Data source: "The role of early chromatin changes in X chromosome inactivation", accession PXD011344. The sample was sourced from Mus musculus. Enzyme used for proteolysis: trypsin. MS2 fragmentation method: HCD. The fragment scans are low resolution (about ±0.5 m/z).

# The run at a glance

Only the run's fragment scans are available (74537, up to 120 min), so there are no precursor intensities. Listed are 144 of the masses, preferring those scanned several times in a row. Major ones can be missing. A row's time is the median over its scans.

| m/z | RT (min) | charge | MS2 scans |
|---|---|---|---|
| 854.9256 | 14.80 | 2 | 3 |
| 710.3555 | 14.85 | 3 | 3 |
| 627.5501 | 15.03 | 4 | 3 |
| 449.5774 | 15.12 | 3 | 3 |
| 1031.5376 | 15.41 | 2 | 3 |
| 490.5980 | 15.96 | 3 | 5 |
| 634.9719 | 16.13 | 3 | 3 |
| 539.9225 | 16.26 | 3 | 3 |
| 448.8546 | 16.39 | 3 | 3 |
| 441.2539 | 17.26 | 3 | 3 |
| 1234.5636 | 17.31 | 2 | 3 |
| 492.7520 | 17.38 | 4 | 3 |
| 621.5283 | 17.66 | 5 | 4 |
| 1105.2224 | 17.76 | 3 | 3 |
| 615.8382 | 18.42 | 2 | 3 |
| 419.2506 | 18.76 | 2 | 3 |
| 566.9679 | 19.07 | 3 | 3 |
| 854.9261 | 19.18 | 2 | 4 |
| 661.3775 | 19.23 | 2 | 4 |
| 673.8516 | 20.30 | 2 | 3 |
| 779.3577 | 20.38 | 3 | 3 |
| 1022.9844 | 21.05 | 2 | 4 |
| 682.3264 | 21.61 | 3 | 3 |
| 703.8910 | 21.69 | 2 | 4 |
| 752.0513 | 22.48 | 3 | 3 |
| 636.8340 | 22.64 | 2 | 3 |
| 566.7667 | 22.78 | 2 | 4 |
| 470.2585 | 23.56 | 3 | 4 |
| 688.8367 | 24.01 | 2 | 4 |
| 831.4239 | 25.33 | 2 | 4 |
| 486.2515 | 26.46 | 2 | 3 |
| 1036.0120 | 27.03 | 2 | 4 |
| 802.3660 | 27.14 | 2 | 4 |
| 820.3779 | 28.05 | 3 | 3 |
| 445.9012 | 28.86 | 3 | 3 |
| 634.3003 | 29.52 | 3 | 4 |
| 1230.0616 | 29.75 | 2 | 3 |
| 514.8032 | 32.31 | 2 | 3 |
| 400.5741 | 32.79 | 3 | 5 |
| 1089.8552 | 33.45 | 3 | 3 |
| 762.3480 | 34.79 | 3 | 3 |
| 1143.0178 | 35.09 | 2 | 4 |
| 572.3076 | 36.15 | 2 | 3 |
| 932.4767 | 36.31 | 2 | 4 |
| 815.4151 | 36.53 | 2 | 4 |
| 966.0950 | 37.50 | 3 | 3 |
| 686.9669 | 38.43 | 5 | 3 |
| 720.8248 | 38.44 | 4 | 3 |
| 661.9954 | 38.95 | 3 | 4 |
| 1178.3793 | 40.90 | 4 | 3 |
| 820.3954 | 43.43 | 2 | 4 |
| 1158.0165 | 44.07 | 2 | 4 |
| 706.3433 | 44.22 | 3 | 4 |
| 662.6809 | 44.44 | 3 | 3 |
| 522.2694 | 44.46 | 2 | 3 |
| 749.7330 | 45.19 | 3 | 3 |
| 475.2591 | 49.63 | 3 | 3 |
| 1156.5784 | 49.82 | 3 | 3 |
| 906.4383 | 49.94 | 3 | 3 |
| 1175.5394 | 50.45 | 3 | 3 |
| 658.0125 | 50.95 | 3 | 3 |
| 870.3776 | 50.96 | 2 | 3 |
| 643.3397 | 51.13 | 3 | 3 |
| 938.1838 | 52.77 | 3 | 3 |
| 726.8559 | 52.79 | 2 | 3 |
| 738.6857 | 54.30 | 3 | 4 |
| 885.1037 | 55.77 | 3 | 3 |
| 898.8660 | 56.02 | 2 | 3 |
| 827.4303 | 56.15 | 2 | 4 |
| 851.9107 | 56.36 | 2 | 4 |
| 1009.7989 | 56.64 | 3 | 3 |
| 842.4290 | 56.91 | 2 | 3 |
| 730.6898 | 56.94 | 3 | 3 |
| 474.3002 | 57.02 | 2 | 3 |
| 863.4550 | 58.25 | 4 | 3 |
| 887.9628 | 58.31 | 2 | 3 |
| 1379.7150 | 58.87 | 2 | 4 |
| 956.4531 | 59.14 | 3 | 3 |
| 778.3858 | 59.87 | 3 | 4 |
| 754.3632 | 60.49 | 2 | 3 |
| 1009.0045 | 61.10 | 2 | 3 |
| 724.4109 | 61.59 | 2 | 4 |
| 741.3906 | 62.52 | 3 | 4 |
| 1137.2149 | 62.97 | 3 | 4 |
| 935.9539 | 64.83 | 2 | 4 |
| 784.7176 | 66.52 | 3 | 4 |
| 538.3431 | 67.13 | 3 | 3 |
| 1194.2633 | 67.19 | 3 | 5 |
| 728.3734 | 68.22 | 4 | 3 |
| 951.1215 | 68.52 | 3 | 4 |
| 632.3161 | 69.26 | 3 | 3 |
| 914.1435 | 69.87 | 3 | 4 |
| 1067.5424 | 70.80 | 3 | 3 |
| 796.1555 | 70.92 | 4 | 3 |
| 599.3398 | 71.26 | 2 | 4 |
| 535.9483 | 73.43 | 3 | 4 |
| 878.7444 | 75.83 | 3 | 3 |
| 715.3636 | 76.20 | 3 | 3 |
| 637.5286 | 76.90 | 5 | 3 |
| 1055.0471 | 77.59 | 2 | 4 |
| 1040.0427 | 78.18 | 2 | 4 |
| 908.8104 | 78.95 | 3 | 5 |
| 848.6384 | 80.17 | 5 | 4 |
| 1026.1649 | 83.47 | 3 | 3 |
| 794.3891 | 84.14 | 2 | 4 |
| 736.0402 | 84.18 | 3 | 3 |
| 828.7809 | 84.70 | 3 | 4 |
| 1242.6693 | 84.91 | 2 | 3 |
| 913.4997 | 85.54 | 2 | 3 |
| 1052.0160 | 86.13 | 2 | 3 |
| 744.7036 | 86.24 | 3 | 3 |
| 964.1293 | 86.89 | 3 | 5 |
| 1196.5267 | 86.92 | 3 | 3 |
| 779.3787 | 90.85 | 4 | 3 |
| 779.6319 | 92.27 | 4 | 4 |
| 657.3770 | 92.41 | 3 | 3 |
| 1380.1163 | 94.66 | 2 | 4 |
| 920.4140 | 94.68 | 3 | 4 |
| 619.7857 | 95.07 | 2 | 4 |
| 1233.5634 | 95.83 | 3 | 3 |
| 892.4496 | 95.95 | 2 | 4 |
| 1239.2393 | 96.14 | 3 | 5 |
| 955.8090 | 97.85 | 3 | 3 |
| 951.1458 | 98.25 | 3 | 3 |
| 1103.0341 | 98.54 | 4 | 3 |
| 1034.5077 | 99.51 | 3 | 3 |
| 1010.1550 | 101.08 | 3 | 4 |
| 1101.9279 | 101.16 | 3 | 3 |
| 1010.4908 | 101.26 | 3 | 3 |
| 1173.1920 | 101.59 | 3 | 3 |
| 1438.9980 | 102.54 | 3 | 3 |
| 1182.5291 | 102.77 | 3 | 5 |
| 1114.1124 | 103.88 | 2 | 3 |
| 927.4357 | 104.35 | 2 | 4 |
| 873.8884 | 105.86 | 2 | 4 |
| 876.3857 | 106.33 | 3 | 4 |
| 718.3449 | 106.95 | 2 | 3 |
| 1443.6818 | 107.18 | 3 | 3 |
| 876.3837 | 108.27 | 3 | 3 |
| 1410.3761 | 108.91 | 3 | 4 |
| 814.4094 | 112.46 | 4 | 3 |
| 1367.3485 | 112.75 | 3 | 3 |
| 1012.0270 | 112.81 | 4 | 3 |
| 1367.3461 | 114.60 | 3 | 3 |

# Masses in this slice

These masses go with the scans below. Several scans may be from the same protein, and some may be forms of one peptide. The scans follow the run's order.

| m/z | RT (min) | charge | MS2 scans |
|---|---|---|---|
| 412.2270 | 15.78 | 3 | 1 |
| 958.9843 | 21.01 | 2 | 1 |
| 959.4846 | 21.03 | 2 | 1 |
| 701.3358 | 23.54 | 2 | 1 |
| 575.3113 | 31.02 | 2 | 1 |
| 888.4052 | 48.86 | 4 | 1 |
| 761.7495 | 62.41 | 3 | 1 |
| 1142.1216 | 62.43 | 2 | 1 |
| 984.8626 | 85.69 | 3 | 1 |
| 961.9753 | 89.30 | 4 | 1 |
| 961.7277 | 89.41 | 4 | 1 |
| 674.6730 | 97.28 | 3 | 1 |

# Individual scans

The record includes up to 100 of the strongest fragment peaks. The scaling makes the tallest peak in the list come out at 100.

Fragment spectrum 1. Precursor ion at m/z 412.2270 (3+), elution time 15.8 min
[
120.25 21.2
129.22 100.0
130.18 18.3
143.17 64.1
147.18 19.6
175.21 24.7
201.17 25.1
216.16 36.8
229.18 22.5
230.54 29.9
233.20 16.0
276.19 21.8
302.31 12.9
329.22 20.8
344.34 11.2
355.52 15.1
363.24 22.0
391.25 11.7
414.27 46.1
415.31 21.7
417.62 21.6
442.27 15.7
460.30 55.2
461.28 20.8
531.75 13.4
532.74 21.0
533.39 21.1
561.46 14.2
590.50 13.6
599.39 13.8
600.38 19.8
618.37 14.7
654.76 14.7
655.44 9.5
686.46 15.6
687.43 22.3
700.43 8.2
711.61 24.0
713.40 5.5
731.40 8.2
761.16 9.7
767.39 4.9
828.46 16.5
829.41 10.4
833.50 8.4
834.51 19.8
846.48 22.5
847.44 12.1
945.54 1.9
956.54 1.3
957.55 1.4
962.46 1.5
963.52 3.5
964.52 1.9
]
Ions assigned: nothing assigned
Proposed sequence: no reliable match

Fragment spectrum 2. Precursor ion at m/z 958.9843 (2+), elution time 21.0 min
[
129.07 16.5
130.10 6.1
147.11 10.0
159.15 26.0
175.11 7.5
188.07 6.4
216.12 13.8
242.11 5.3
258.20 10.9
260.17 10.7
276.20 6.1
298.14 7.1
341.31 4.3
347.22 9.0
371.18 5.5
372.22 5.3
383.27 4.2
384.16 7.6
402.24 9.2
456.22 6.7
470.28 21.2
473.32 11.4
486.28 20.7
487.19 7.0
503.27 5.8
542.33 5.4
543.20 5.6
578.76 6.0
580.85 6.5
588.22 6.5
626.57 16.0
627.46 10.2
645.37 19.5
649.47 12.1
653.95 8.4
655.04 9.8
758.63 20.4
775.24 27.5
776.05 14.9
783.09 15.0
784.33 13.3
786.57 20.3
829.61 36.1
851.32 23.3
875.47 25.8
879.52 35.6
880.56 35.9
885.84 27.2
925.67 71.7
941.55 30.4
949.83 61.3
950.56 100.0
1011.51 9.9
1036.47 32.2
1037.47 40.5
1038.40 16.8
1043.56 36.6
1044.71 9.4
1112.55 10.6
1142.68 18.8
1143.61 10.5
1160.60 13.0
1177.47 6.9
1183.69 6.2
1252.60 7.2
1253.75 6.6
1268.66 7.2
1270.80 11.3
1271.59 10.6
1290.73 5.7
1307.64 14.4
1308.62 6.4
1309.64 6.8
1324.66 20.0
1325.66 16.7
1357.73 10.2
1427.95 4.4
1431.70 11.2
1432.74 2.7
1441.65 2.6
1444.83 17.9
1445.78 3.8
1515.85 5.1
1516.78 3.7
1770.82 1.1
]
Ions assigned: y1 +K 147.11, y2 +I 260.17, y4 +PE 486.28, y5 +Y 649.47, y8 +HTR 1043.56, y9 +V 1142.68, y10 +Q 1270.80, y11 +S 1357.73, y12 +S 1444.83, y13 +A 1515.85, y13++ 758.63, y14++ +W 851.32, b2 +NT 216.12, b3 +W 402.24, b4 +A 473.32, b7 +SSQ 775.24, b9 +VH 1011.51, b10 +T 1112.55, b11 +R 1268.66, b12 +Y 1431.70, b14++ +PE 829.61, b15 +I 1770.82, y1-H2O 129.07, y2-H2O 242.11, y3-H2O 371.18, y10-H2O 1252.60, b3-H2O 384.16, b4-NH3 456.22, b5-H2O 542.33, b5-NH3 543.20, a2 188.07, precursor-H2O++ 949.83, W immonium 159.15, y4 isotope 487.19, b7 isotope 776.05, y8 isotope 1044.71, y9 isotope 1143.61, b12 isotope 1432.74, y12 isotope 1445.78, y13 isotope 1516.78
Proposed sequence: NTWASSQVHTRYPEIK (prob. 0.99)

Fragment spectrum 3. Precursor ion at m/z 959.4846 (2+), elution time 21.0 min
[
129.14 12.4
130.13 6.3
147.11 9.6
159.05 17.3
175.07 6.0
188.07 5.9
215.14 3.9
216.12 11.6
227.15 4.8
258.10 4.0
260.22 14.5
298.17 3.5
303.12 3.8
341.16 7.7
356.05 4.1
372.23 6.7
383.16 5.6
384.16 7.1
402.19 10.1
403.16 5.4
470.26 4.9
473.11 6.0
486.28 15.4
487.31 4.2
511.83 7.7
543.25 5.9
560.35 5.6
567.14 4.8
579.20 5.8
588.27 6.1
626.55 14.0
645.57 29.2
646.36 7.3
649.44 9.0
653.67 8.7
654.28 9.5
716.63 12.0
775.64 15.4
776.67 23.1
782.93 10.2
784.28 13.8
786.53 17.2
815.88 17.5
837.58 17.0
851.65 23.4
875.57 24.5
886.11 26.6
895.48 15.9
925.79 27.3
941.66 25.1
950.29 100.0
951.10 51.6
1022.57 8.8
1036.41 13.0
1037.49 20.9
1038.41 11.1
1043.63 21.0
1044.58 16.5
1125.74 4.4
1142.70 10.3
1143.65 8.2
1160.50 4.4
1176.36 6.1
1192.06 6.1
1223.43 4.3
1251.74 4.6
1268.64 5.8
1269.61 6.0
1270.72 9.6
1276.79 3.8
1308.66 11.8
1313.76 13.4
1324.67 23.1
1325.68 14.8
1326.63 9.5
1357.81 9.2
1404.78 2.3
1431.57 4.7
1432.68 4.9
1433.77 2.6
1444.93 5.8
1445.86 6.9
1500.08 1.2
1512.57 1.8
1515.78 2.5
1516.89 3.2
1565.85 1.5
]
Ions assigned: y1 +K 147.11, y2 +I 260.22, y4 +PE 486.28, y5 +Y 649.44, y8 +HTR 1043.63, y9 +V 1142.70, y10 +Q 1270.72, y11 +S 1357.81, y12 +S 1444.93, y13 +A 1515.78, y14++ +W 851.65, b2 +NT 216.12, b3 +W 402.19, b4 +A 473.11, b5 +S 560.35, b11 1268.64, b12 +Y 1431.57, b12++ 716.63, b15++ +PEI 886.11, y1-H2O 129.14, y3-NH3 372.23, y9-NH3 1125.74, b3-H2O 384.16, b5-NH3 543.25, b11-NH3 1251.74, a2 188.07, precursor-H2O++ 950.29, W immonium 159.05, y4 isotope 487.31, y8 isotope 1044.58, y9 isotope 1143.65, b12 isotope 1432.68
Proposed sequence: NTWASSQVHTRYPEIK with an M+1 precursor (prob. 0.99)

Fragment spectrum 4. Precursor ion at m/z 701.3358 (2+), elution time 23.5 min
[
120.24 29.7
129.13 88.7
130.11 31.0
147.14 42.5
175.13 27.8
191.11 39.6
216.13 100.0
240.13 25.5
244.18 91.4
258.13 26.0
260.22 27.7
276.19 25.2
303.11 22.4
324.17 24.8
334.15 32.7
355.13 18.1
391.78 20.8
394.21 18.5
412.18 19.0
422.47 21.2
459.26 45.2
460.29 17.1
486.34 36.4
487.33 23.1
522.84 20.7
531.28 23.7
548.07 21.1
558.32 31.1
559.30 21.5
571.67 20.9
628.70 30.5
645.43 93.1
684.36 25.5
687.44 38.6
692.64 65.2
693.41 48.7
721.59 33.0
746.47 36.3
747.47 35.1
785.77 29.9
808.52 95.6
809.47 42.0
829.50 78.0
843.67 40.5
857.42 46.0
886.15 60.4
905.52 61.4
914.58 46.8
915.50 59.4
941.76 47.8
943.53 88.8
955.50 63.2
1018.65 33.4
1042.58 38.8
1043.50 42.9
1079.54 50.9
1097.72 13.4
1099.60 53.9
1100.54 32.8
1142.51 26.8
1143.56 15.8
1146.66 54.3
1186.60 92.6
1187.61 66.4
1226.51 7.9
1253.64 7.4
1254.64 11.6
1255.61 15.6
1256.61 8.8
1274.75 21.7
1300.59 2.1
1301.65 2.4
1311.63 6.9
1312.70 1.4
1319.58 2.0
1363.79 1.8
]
Ions assigned: y1 +K 147.14, y2 +P 244.18, y4 +SQ 459.26, y5 +V 558.32, y6 +S 645.43, y7 +Y 808.52, y8 +F 955.50, y9 +S 1042.58, y10 +G 1099.60, y11 +S 1186.60, y12 +N 1300.59, b2 +TN 216.13, b3 +S 303.11, b9 943.53, b12 +SQP 1255.61, y1-H2O 129.13, y3-NH3 355.13, precursor-H2O++ 692.64, F immonium 120.24, y4 isotope 460.29, y7 isotope 809.47, y10 isotope 1100.54, y11 isotope 1187.61, b12 isotope 1256.61
Proposed sequence: TNSGSFYSVSQPK (prob. 0.99)

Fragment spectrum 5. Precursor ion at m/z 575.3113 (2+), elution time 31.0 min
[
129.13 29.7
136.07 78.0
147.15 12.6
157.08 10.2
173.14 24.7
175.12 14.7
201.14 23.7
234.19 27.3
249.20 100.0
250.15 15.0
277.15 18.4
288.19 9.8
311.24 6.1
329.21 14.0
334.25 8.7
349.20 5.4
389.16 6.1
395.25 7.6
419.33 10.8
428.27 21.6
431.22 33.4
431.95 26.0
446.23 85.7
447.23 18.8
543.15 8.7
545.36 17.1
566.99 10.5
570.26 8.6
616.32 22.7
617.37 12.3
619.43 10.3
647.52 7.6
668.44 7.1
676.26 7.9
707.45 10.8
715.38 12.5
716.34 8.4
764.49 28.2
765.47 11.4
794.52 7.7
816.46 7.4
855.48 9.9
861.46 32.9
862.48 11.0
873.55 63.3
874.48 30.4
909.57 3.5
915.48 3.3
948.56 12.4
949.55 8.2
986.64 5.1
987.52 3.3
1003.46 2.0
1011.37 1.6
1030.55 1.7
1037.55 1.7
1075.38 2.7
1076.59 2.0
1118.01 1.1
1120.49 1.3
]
Ions assigned: y1 +K 147.15, y2 +S 234.19, y3 +D 349.20, y4 +P 446.23, y5 +V 545.36, y6 +A 616.32, y7 +V 715.38, y8 +T 816.46, y9 +G 873.55, y10 +I 986.64, b2 +YI 277.15, b3 +G 334.25, b10 1003.46, y1-H2O 129.13, y9-H2O 855.48, a2 249.20, y4-H2O or y9-H2O++ 428.27, y4 isotope 447.23, y6 isotope 617.37, y9 isotope 874.48, y10 isotope 987.52
Proposed sequence: YIGTVAVPDSK (prob. 0.99)

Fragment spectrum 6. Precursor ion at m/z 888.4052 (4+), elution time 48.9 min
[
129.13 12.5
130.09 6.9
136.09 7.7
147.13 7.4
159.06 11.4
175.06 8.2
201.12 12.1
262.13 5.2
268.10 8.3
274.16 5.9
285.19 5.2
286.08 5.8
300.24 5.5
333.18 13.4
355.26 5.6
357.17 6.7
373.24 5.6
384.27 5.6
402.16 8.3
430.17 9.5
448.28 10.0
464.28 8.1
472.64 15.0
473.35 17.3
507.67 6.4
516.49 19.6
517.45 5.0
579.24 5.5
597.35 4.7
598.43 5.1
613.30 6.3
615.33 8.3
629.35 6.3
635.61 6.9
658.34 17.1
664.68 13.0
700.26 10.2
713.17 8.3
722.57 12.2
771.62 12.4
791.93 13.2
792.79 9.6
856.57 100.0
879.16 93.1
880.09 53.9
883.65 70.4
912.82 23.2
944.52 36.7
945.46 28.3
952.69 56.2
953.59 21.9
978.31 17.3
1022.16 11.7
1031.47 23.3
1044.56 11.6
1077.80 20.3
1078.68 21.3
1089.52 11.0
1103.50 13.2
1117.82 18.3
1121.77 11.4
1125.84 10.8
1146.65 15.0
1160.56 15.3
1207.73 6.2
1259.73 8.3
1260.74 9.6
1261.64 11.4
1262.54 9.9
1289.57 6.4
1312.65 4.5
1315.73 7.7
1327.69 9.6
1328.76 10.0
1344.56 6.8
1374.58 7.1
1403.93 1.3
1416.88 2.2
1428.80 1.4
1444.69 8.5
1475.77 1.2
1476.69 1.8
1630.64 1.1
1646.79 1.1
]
Ions assigned: y1 +R 175.06, y2 +S 262.13, y5 +HTL 613.30, y6 +S 700.26, y8 +PF 944.52, y9 +S 1031.47, y9++ 516.49, y10 +E 1160.56, y11 +E 1289.57, y16+++ 598.43, y24+++ 912.82, b3 +TPS 286.08, b4 +S 373.24, b6 +HS 597.35, b13++ 722.57, b16++ +VDV 879.16, b17++ +F 952.69, b17+++ 635.61, b23++ 1259.73, b31+++ 1125.84, y3-H2O 357.17, y13-NH3 1444.69, b3-H2O 268.10, b4-H2O 355.26, b6-H2O 579.24, b21-H2O++ 1121.77, b19++ or y19-H2O++ 1044.56, y30+++ or y20++ 1117.82, precursor-H2O++++ 883.65, y8 isotope 945.46
Proposed sequence: TPSSHSTDTRDEEVDVFPSTAEESPFSHTLSR with an M+2 precursor (prob. 0.99)

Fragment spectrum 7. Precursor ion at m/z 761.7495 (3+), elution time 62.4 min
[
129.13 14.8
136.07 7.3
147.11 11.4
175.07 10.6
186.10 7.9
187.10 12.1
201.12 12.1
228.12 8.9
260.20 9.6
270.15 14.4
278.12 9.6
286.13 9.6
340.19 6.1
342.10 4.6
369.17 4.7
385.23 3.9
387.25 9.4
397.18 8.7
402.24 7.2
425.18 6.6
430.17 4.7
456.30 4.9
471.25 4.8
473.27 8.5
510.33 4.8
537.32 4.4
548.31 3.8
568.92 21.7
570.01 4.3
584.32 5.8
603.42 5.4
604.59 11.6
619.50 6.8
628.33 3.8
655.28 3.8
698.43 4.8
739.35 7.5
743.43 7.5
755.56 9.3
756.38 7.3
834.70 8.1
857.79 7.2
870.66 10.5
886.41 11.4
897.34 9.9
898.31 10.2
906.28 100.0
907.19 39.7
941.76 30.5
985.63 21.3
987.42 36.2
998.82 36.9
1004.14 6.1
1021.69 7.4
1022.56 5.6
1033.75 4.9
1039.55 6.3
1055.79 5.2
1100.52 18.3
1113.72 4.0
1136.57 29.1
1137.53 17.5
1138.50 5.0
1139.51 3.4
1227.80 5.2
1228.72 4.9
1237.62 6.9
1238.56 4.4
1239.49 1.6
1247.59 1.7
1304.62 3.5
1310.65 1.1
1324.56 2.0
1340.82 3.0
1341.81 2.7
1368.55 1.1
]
Ions assigned: y1 +K 147.11, y2 +L 260.20, y5 +TLE 603.42, y9 985.63, y10 +K 1113.72, y11 +N 1227.80, y12 +L 1340.82, y15++ +QNM 857.79, y16++ +P 906.28, y16+++ 604.59, y17++ +A 941.76, y18++ +N 998.82, b2 +SS 175.07, b4 +IN 402.24, b5 +A 473.27, y1-H2O 129.13, y8-H2O 870.66, b3-H2O 270.15, b4-NH3 385.23, b5-NH3 456.30, y11 isotope 1228.72, y12 isotope 1341.81
Proposed sequence: SSINAPQNMLNKPVSVTLELK (prob. 0.99)

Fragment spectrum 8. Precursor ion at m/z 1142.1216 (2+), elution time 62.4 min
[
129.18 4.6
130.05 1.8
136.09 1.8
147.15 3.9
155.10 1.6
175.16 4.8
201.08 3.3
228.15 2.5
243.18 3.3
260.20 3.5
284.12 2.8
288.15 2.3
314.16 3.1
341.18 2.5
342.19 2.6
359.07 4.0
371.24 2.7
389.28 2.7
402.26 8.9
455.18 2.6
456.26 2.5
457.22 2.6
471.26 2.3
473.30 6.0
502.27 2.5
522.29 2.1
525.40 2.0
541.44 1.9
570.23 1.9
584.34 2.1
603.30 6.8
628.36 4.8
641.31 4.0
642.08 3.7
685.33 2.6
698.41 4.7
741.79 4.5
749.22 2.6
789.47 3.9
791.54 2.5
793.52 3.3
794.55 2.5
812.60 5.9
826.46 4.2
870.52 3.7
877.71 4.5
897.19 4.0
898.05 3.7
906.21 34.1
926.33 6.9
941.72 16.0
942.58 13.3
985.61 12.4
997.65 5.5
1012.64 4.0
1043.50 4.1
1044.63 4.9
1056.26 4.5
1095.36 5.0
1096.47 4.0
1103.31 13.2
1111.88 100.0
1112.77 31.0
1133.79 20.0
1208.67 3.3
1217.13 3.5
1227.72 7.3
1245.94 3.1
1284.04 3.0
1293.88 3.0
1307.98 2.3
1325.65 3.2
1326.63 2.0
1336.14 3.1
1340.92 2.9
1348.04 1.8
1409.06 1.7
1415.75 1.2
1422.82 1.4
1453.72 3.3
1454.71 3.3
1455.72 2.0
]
Same neutral mass as scan 7, in a different charge state and at about the same time. The peaks in common include scan 7's b4, b5, y5, y9, y11, y12, y16++ and y17++.
Ions assigned: y3 +ELK 389.28, y4 +L 502.27, y5 +T 603.30, y7 +SV 789.47, y9 +PV 985.61, y11 +NK 1227.72, y12 +L 1340.92, y14++ +NM 793.52, y16++ +PQ 906.21, y17++ +A 941.72, b2 +SS 175.16, b3 +I 288.15, b4 +N 402.26, b5 +A 473.30, b7 +PQ 698.41, y1-H2O 129.18, y2-NH3 243.18, y3-H2O 371.24, y8-H2O 870.52, b5-H2O 455.18
Proposed sequence: SSINAPQNMLNKPVSVTLELK (prob. 0.99)

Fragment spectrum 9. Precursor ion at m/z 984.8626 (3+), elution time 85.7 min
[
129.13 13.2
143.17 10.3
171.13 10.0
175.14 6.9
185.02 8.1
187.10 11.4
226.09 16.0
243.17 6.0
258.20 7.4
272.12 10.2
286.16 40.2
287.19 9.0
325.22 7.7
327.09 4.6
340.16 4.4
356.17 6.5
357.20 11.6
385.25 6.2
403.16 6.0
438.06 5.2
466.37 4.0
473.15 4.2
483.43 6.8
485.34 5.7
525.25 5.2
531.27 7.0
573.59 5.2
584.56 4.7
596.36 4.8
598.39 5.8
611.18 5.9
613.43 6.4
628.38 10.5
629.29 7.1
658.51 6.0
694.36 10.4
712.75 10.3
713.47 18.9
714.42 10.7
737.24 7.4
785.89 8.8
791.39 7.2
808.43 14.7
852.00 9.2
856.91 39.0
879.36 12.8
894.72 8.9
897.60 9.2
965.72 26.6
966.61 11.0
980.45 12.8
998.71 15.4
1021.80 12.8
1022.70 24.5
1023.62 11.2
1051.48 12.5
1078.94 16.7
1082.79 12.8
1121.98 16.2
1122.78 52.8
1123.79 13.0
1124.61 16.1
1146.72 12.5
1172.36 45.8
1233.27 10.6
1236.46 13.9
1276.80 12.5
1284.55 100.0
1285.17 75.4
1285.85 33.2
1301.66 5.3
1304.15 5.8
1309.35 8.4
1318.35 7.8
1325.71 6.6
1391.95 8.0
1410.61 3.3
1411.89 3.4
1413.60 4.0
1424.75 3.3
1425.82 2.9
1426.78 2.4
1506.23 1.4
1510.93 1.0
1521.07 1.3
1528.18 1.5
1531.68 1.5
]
Ions assigned: y1 +R 175.14, y11 1424.75, y13++ +YD 852.00, y15++ +IN 965.72, y17++ +LI 1078.94, y18++ +S 1121.98, y20++ +Q[Deamidated]V 1236.46, y21++ +P 1284.55, y21+++ 856.91, y23++ +DV 1391.95, b2 +GL 171.13, b3 +D 286.16, b4 +V 385.25, b6 +PQ[Deamidated] 611.18, b13 1413.60, a2 143.17, a3 258.20, a4 357.20, y11 isotope 1425.82
Proposed sequence: GLDVPQ[Deamidated]VSLIINYDLPNNRELYIHR (prob. 0.35); or GLDVPQVSLIIN[Deamidated]YDLPNNRELYIHR (prob. 0.15); or GLDVPQVSLIINYDLPNNRELYIHR with an M+1 precursor (prob. 0.10); or GLDVPQVSLIINYDLPNN[Deamidated]RELYIHR (prob. 0.10)

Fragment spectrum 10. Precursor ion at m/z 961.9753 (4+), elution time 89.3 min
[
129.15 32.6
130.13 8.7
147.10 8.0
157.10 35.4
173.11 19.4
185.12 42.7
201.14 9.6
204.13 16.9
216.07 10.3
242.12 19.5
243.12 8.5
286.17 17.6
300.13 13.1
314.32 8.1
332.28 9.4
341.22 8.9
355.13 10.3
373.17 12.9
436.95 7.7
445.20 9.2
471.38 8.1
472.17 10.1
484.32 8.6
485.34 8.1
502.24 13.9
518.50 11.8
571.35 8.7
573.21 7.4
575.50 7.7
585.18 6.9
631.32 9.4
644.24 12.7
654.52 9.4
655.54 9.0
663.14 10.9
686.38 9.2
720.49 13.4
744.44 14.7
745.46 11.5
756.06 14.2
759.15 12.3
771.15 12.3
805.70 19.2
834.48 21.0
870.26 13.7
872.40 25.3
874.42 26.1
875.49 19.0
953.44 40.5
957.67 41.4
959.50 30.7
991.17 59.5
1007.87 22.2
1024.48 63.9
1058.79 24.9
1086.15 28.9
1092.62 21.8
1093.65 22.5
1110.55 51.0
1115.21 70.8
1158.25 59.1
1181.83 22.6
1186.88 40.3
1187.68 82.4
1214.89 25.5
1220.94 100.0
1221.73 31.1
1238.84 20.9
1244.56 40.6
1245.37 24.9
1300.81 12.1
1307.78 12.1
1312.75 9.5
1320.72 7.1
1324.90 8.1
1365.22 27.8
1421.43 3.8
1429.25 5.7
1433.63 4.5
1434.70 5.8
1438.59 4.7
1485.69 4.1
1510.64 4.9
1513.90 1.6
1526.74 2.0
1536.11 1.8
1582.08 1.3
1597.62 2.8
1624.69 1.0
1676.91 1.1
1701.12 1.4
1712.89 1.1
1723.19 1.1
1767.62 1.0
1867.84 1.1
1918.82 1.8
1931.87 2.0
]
Ions assigned: y1 +K 147.10, y2 +G 204.13, y3 +Q 332.28, y4 +L 445.20, y6 +EG 631.32, y7 +L 744.44, y8 +K 872.40, y8++ 436.95, y9++ +Y 518.50, y12 +SSD 1324.90, y12++ 663.14, y13++ +D 720.49, y14 +A 1510.64, y14++ 756.06, y15++ +V 805.70, y16++ +E 870.26, y17 +E 1867.84, y18++ +F 1007.87, y19++ +T 1058.79, y21++ +QQ 1186.88, y25++ 1429.25, y25+++ 953.44, y26++ +L 1485.69, y26+++ 991.17, y28+++ +WV 1086.15, y30+++ +ES 1158.25, y32+++ +TS 1220.94, y33+++ +A 1244.56, b2 +IA 185.12, b3 +T 286.17, b4 +S 373.17, b8 874.42, y1-H2O 129.15, y3-H2O 314.32, b4-H2O 355.13, b6-H2O 571.35, a2 157.10, a9 959.50, y5-H2O or b5-H2O 484.32, y5 or b5 502.24, y29+++ or b29+++ 1115.21
Proposed sequence: IATSESWVLEDLKQQTFEEVADSSDYKLEGLQGK with an M+1 precursor (prob. 0.75); or IATSESWVLEDLKQ[Deamidated]QTFEEVADSSDYKLEGLQGK (prob. 0.05); or IATSESWVLEDLKQQ[Deamidated]TFEEVADSSDYKLEGLQGK (prob. 0.05)

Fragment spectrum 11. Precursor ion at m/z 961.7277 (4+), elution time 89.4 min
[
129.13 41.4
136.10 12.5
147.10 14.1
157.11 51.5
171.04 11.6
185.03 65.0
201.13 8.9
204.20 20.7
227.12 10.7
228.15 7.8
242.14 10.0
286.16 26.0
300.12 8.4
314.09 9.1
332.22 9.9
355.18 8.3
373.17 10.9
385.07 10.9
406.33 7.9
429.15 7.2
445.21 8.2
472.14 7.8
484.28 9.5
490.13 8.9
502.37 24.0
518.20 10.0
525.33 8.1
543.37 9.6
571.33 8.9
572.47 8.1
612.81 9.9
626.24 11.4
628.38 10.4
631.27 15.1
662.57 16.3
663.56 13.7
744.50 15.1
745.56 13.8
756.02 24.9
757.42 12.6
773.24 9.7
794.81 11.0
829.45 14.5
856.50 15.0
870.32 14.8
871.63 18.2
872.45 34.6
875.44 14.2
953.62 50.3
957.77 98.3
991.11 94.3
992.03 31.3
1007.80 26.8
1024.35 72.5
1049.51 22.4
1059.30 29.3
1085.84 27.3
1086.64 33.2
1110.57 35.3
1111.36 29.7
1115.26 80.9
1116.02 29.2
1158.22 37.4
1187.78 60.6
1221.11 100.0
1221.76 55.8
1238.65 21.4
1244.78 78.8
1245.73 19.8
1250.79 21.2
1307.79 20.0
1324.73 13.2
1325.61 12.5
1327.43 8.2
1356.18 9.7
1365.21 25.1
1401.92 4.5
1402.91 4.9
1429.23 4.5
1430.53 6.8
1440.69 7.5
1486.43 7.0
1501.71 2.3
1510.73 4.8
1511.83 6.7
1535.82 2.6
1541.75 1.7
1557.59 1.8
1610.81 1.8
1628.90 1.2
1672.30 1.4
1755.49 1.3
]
Ions assigned: y1 +K 147.10, y2 +G 204.20, y3 +Q 332.22, y4 +L 445.21, y6 +EG 631.27, y7 +L 744.50, y8 +K 872.45, y9++ +Y 518.20, y12 +SSD 1324.73, y14 +AD 1510.73, y14++ 756.02, y18++ 1007.80, y22++ 1250.79, y25++ +EDL 1429.23, y26+++ +L 991.11, y28+++ +WV 1085.84, y30+++ +ES 1158.22, b2 +IA 185.03, b3 +T 286.16, b4 +S 373.17, y1-H2O 129.13, y3-H2O 314.09, y19-H2O++ 1049.51, b4-H2O 355.18, b6-H2O 571.33, b7-H2O 757.42, a2 157.11, y5-H2O or b5-H2O 484.28, y5 or b5 502.37, y29+++ or b29+++ 1115.26, Y immonium 136.10, y12 isotope 1325.61
Proposed sequence: IATSESWVLEDLKQQTFEEVADSSDYKLEGLQGK (prob. 0.99)

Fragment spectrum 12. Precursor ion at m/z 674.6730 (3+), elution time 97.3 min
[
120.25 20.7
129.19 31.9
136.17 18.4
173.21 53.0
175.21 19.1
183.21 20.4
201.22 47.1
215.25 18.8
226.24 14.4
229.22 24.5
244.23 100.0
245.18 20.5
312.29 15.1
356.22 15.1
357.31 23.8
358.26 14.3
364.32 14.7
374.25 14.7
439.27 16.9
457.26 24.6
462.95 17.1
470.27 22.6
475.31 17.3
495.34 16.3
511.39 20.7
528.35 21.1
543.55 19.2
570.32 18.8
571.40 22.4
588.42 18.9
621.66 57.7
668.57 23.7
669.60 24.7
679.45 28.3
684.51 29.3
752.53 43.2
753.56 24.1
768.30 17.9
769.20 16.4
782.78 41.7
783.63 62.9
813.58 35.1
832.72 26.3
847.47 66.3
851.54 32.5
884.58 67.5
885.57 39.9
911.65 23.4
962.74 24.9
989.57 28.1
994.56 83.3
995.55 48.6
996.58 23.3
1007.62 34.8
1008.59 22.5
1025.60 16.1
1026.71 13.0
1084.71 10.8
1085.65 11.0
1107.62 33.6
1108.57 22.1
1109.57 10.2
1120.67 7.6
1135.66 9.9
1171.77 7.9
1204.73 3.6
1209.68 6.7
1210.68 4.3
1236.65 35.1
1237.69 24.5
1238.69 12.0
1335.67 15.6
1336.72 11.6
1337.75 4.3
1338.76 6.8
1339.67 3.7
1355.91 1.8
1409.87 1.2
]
Ions assigned: nothing assigned
Proposed sequence: unassigned

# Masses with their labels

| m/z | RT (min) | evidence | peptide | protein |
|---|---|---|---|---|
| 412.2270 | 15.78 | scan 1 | unknown | - |
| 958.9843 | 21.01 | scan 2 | NTWASSQVHTRYPEIK | Alms1 |
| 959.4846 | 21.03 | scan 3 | NTWASSQVHTRYPEIK with an M+1 precursor | Alms1 |
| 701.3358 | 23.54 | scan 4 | TNSGSFYSVSQPK | Ticrr |
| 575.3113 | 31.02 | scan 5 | YIGTVAVPDSK | Alms1 |
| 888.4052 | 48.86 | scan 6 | TPSSHSTDTRDEEVDVFPSTAEESPFSHTLSR with an M+2 precursor | Ticrr |
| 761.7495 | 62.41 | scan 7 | SSINAPQNMLNKPVSVTLELK | Alms1 |
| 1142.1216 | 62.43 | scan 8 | SSINAPQNMLNKPVSVTLELK | Alms1 |
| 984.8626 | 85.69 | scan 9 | GLDVPQ[Deamidated]VSLIINYDLPNNRELYIHR (only a guess) | Eif4a3, if the peptide is right |
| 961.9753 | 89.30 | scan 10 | IATSESWVLEDLKQQTFEEVADSSDYKLEGLQGK with an M+1 precursor (modification uncertain) | Alms1 |
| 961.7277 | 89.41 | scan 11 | IATSESWVLEDLKQQTFEEVADSSDYKLEGLQGK | Alms1 |
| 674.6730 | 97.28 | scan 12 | unknown | - |

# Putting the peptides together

- Scans 2, 3, 5, 7, 8, 10 and 11: 4 peptides of ALMS1, centrosome and basal body associated (Alms1, A0A1D5RMI8). These scans cover residues 516-542, 697-717 and 762-795 of its 3720 residues.
- Scans 4 and 6: 2 peptides of Treslin (Ticrr, Q8BQ33). These scans cover residues 1025-1037 and 1844-1875 of its 1889 residues.